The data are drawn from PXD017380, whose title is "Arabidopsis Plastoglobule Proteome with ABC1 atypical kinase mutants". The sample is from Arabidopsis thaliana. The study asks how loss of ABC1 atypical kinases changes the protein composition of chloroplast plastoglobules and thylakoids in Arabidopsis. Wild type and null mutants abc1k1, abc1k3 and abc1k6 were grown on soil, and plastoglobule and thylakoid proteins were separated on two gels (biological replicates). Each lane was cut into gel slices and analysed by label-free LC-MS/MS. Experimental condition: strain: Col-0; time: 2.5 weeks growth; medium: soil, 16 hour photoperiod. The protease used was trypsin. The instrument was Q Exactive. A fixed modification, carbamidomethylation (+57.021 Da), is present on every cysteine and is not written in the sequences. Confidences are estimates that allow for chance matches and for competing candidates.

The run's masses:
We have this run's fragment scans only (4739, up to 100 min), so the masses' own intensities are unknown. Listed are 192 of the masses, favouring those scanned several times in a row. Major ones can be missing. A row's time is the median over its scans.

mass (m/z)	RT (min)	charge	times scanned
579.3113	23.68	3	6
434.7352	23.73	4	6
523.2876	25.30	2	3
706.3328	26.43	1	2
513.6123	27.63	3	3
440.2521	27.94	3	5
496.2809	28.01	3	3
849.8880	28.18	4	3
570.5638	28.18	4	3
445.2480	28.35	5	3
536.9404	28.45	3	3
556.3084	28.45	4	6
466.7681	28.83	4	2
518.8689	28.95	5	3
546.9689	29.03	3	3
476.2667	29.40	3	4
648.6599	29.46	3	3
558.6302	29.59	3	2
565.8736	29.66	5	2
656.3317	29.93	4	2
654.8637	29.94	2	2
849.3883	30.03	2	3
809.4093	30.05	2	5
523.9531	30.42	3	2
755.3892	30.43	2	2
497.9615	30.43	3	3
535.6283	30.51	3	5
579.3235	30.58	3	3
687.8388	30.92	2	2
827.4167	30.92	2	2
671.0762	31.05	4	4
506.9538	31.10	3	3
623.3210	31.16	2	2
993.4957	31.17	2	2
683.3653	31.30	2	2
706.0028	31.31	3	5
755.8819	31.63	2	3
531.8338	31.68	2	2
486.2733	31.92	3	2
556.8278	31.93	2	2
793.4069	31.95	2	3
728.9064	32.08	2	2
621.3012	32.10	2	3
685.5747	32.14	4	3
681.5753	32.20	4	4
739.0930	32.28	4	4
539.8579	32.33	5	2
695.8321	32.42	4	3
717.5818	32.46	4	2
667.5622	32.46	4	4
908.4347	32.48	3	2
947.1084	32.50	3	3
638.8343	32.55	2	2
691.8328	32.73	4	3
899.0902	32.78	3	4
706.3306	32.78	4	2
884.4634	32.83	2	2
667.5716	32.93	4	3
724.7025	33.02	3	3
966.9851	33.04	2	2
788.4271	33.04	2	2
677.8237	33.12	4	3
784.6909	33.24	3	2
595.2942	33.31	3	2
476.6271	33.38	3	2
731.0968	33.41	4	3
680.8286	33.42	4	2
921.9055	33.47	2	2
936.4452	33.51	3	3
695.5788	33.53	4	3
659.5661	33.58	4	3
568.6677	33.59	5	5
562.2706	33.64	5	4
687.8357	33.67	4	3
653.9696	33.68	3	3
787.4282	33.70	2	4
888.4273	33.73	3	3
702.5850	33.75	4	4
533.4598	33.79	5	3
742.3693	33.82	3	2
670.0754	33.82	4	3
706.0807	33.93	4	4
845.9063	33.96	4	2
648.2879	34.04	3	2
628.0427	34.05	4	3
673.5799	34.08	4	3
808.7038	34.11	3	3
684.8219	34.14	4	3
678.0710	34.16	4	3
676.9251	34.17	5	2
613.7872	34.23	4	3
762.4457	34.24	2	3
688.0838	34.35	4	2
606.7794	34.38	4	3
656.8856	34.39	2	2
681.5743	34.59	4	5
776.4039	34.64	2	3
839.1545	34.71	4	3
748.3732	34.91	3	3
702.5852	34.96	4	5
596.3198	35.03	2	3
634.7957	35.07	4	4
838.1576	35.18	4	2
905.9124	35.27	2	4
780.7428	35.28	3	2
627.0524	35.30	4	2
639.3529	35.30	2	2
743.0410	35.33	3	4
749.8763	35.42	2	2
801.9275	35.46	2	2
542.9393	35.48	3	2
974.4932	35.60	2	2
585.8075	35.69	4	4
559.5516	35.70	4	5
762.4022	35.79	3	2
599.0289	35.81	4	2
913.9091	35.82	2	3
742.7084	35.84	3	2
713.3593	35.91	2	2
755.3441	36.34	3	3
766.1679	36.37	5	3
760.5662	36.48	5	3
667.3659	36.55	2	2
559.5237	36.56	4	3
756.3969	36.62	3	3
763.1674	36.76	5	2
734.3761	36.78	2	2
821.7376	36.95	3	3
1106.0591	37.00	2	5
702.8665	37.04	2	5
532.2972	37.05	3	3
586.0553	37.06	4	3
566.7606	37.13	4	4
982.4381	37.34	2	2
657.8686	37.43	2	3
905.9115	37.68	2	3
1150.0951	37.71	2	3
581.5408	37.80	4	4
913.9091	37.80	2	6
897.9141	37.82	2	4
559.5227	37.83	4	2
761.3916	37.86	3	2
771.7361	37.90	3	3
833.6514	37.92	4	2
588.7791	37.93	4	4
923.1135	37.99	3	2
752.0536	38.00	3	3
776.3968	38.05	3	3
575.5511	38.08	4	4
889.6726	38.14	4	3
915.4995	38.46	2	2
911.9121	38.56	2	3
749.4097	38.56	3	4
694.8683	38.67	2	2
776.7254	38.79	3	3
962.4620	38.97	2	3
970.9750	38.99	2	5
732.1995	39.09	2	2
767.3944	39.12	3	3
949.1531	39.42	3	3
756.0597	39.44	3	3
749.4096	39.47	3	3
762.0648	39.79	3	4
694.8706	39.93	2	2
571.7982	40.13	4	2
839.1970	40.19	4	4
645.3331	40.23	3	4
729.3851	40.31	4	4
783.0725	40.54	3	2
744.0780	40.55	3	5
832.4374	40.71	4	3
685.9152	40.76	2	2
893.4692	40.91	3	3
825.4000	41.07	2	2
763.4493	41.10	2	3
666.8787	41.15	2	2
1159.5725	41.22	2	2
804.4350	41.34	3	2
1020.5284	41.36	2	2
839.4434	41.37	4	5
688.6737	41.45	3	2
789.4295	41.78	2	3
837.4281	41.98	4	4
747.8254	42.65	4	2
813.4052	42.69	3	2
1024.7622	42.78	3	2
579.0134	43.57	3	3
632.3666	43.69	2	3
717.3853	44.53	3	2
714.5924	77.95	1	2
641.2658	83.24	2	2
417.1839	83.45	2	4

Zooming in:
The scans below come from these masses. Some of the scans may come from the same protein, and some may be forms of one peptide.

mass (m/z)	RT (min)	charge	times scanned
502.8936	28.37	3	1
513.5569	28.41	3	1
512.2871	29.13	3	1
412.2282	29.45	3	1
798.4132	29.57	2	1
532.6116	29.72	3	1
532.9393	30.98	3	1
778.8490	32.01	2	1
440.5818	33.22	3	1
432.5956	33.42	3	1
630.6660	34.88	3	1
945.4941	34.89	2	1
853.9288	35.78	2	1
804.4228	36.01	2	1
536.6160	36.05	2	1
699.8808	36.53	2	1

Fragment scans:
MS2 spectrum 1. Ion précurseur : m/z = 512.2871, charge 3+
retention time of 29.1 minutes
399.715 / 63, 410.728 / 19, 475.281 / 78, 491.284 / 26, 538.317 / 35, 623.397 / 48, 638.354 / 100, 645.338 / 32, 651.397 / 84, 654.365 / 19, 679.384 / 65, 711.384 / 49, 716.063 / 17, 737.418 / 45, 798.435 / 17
Interpretation: LNRPGIM(+15.99)VYGGTIK
Posterior probability: 98%
Other contenders: nothing close
From: Dihydroxy-acid dehydratase, chloroplastic (DHAD, Q9LIR4)
Fragment assignments: 475.28 y5; 638.35 y6; 737.42 y7; 654.37 y12^2; 711.38 y13^2; 538.32 b5; 651.40 b6; 798.44 b7; 399.72 b7^2; 679.38 y13-64^2; 623.40 a6

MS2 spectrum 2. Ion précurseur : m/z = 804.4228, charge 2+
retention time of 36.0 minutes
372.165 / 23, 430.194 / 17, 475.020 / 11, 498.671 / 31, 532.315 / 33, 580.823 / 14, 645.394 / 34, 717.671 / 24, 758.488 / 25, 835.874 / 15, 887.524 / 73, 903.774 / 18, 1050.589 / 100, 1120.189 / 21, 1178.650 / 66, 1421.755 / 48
Interpretation: SVNEQYEILNSAIK
Posterior probability: 99%
Other contenders: nothing close
From: Glycerol-3-phosphate acyltransferase, chloroplastic (ATS1, Q43307)
Fragment assignments: 532.32 y5; 645.39 y6; 758.49 y7; 887.52 y8; 1050.59 y9; 1178.65 y10; 1421.76 y12; 430.19 b4; 580.82 y10-18^2

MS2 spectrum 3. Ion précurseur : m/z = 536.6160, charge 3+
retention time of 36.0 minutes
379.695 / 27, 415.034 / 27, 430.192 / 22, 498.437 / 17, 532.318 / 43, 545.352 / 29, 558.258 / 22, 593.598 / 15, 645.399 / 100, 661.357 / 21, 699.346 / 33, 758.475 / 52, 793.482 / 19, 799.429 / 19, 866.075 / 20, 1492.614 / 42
The same neutral mass as scan 2, in a different charge state and at about the same time. Recurring here: scan 2's b4, y5, y6 and y7.
Interpretation: SVNEQYEILNSAIK
Posterior probability: 90%
Other contenders: nothing close
From: Glycerol-3-phosphate acyltransferase, chloroplastic (ATS1, Q43307)
Fragment assignments: 532.32 y5; 645.40 y6; 758.48 y7; 430.19 b4; 558.26 b5

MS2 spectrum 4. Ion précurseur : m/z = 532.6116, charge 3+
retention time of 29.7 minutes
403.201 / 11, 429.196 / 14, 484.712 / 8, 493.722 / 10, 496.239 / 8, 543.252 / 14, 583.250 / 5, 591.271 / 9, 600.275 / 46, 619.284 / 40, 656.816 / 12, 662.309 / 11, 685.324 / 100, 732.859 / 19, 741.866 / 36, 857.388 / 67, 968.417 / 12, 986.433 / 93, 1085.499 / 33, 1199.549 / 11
Interpretation: ILGLNVETHSENNR
Posterior probability: 99%
Other contenders: nothing close
From: a variant or close relative of 3-phosphoshikimate 1-carboxyvinyltransferase, chloroplastic (At2g45300, P05466)
Fragment assignments: 403.20 y3; 619.28 y5; 857.39 y7; 429.20 y7^2; 986.43 y8; 493.72 y8^2; 1085.50 y9; 543.25 y9^2; 1199.55 y10; 600.28 y10^2; 656.82 y11^2; 685.32 y12^2; 741.87 y13^2; 968.42 y8-18; 484.71 y8-18^2; 591.27 y10-18^2; 732.86 y13-18^2

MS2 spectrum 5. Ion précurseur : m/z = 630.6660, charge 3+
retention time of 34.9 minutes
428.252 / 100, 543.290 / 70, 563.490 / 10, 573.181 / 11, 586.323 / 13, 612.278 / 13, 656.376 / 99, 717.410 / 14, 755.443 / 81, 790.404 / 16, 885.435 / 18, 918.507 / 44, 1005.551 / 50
Interpretation: TAAVTAAGGNASYVLDGVPR
Posterior probability: 90%
Other contenders: nothing close
From: 3-phosphoshikimate 1-carboxyvinyltransferase, chloroplastic (At2g45300, P05466)
Fragment assignments: 543.29 y5; 656.38 y6; 755.44 y7; 918.51 y8; 1005.55 y9; 586.32 b7; 885.44 b11

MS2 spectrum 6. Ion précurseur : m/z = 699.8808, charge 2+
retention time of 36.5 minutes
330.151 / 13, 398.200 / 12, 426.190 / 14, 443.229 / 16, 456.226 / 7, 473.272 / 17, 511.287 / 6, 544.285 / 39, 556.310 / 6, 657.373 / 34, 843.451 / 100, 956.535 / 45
Interpretation: SGGQLIWIAPSGGR
Posterior probability: 90%
Other contenders: nothing close
From: Glycerol-3-phosphate acyltransferase, chloroplastic (ATS1, Q43307)
Fragment assignments: 544.29 y6; 657.37 y7; 843.45 y8; 956.54 y9; 443.23 b5; 556.31 b6; 456.23 y5-17

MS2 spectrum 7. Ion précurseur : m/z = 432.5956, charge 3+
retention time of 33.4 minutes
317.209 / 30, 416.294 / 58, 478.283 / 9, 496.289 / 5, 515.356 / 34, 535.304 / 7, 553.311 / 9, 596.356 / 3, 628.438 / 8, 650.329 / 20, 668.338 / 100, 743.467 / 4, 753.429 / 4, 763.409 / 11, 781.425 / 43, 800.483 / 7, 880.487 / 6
Interpretation: ERPIGDLVVGLK
Posterior probability: 90%
Other contenders: nothing close
From: 3-phosphoshikimate 1-carboxyvinyltransferase, chloroplastic (At2g45300, P05466)
Fragment assignments: 515.36 y5; 628.44 y6; 743.47 y7; 800.48 y8; 496.29 b4; 553.31 b5; 668.34 b6; 781.43 b7; 880.49 b8; 478.28 b4-18; 535.30 b5-18; 650.33 b6-18; 763.41 b7-18; 753.43 a7

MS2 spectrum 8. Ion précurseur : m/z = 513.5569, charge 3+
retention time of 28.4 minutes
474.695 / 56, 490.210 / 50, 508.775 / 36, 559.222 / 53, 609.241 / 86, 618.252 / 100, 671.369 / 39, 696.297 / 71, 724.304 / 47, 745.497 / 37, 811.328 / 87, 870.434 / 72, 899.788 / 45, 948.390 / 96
Interpretation: FGVSAEHSESW(+31.99)DR
Posterior probability: 35%
Other contenders: none of these, 65%
From: a variant or close relative of 3-phosphoshikimate 1-carboxyvinyltransferase, chloroplastic (At2g45300, P05466), if the peptide is right
Fragment assignments: 724.30 y5; 811.33 y6; 948.39 y7; 474.70 y7^2; 618.25 y10^2; 696.30 y12^2; 490.21 y3-18; 609.24 y10-18^2

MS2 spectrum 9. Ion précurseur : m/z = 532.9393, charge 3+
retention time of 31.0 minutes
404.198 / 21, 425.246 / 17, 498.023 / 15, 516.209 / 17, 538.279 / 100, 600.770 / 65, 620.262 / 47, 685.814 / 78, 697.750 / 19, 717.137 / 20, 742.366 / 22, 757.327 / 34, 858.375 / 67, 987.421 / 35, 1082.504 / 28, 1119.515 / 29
Against scan 4, the neutral mass is about 0.98 Da heavier. Shifted by that mass, divided by the ion's charge: that scan's y5 to 620.26, y7 to 858.38, y8 to 987.42, y10^2 to 600.77, y13^2 to 742.37.
Interpretation: ILGLNVETHSENN(+0.98)R
Posterior probability: 75%
Other contenders: ILGLNVETHSEN(+0.98)NR, 20%
Positional isomers that this scan does not fully resolve.
From: a variant or close relative of 3-phosphoshikimate 1-carboxyvinyltransferase, chloroplastic (At2g45300, P05466)
Fragment assignments for the first candidate: 620.26 y5; 757.33 y6; 858.38 y7; 987.42 y8; 600.77 y10^2; 742.37 y13^2; 516.21 y4-17

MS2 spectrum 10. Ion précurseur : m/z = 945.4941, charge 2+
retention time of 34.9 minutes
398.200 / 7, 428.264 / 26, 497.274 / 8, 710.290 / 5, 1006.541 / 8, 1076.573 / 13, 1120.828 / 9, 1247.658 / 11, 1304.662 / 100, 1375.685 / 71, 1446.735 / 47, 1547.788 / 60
Interpretation: TAAVTAAGGNASYVLDGVPR
Posterior probability: 90%
Other contenders: nothing close
From: 3-phosphoshikimate 1-carboxyvinyltransferase, chloroplastic (At2g45300, P05466)
Fragment assignments: 428.26 y4; 1076.57 y10; 1247.66 y12; 1304.66 y13; 1375.69 y14; 1446.74 y15; 1547.79 y16; 497.27 b6-18

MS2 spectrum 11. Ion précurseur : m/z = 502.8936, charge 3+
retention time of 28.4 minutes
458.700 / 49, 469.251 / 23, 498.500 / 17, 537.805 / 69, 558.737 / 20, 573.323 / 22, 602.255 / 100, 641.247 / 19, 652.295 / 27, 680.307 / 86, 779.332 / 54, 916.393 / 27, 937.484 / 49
Interpretation: FGVSAEHSESWDR
Posterior probability: 90%
Other contenders: nothing close
From: a variant or close relative of 3-phosphoshikimate 1-carboxyvinyltransferase, chloroplastic (At2g45300, P05466)
Fragment assignments: 779.33 y6; 916.39 y7; 458.70 y7^2; 558.74 y9^2; 602.26 y10^2; 680.31 y12^2

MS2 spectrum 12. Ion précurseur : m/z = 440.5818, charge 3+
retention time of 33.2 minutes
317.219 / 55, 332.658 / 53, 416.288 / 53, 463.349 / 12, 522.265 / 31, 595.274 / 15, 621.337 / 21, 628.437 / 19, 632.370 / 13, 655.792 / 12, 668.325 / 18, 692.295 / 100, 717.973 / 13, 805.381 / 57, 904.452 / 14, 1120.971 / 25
Interpretation: ERPIGDLVVGLK, carrying an aluminium ion in place of three protons (+23.958 Da) at an undetermined site
Posterior probability: 40%
Other contenders: none of these, 60%
From: 3-phosphoshikimate 1-carboxyvinyltransferase, chloroplastic (At2g45300, P05466), if the peptide is right
Fragment assignments: 317.22 y3; 416.29 y4; 628.44 y6; 692.30 b6; 805.38 b7; 904.45 b8; 522.27 b10-17^2

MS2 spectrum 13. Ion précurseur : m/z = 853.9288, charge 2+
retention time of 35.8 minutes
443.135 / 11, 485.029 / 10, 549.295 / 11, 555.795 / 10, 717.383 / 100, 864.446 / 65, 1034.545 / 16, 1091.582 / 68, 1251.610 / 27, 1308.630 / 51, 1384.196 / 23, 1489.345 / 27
Interpretation: AVVEGCGGIFPASIDSK
Posterior probability: 90%
Other contenders: nothing close
From: 3-phosphoshikimate 1-carboxyvinyltransferase, chloroplastic (At2g45300, P05466)
Fragment assignments: 549.30 y5; 717.38 y7; 864.45 y8; 1034.55 y10; 1091.58 y11; 1251.61 y12; 1308.63 y13

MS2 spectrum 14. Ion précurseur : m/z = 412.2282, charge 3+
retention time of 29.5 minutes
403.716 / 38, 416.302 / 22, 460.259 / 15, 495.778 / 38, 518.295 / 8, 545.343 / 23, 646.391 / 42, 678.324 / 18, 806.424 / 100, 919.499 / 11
Interpretation: MIAICTELRK
Posterior probability: 99%
Other contenders: nothing close
From: 3-phosphoshikimate 1-carboxyvinyltransferase, chloroplastic (At2g45300, P05466)
Fragment assignments: 416.30 y3; 545.34 y4; 646.39 y5; 806.42 y6; 403.72 y6^2; 919.50 y7; 460.26 y7^2; 495.78 y8^2

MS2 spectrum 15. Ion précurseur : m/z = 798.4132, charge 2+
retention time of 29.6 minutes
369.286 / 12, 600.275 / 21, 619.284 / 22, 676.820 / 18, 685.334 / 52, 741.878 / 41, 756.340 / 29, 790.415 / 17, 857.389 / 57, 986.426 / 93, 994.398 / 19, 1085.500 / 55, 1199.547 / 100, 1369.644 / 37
The same neutral mass as scan 4, in a different charge state and at about the same time. Recurring here: scan 4's y5, y7, y8, y9, y10, y10^2, y12^2 and y13^2.
Interpretation: ILGLNVETHSENNR
Posterior probability: 99%
Other contenders: nothing close
From: a variant or close relative of 3-phosphoshikimate 1-carboxyvinyltransferase, chloroplastic (At2g45300, P05466)
Fragment assignments: 619.28 y5; 756.34 y6; 857.39 y7; 986.43 y8; 1085.50 y9; 1199.55 y10; 600.28 y10^2; 1369.64 y12; 685.33 y12^2; 741.88 y13^2; 676.82 y12-17^2

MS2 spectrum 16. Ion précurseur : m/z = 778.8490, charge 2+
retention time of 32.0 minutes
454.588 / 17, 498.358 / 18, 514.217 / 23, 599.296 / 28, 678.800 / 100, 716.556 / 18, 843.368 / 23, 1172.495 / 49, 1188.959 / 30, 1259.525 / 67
Interpretation: SIPSAEEEDFNYR
Posterior probability: 90%
Other contenders: nothing close
From: Photosystem II stability/assembly factor HCF136, chloroplastic (HCF136, O82660)
Fragment assignments: 599.30 y4; 1172.50 y9; 1259.53 y10; 678.80 y11^2; 843.37 b8; 514.22 int PSAEE

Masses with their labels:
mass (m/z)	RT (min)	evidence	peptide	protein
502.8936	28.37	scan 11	FGVSAEHSESWDR	a variant or close relative of At2g45300
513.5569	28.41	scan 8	FGVSAEHSESW(+31.99)DR (only a guess)	a variant or close relative of At2g45300, if the peptide is right
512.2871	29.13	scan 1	LNRPGIM(+15.99)VYGGTIK	DHAD
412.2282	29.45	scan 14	MIAICTELRK	At2g45300
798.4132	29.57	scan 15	ILGLNVETHSENNR	a variant or close relative of At2g45300
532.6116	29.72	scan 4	ILGLNVETHSENNR	a variant or close relative of At2g45300
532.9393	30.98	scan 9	ILGLNVETHSENN(+0.98)R (site uncertain)	a variant or close relative of At2g45300
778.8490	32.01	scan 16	SIPSAEEEDFNYR	HCF136
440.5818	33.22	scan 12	ERPIGDLVVGLK with an aluminium ion in place of three protons (+23.958 Da); the site is not settled (only a guess)	At2g45300, if the peptide is right
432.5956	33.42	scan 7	ERPIGDLVVGLK	At2g45300
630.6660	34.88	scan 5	TAAVTAAGGNASYVLDGVPR	At2g45300
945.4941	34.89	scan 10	TAAVTAAGGNASYVLDGVPR	At2g45300
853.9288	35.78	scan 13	AVVEGCGGIFPASIDSK	At2g45300
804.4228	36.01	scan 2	SVNEQYEILNSAIK	ATS1
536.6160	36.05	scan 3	SVNEQYEILNSAIK	ATS1
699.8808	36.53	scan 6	SGGQLIWIAPSGGR	ATS1

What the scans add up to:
- Scans 2, 3 and 6: 2 peptides of Glycerol-3-phosphate acyltransferase, chloroplastic (ATS1, Q43307). These scans cover residues 312-325 and 427-440 of its 459 residues.
- Scans 4, 5, 7, 9, 10, 11, 13, 14 and 15: 6 peptides of 3-phosphoshikimate 1-carboxyvinyltransferase, chloroplastic (At2g45300, P05466) or of its close relatives. Scans 8 and 12 may belong here too.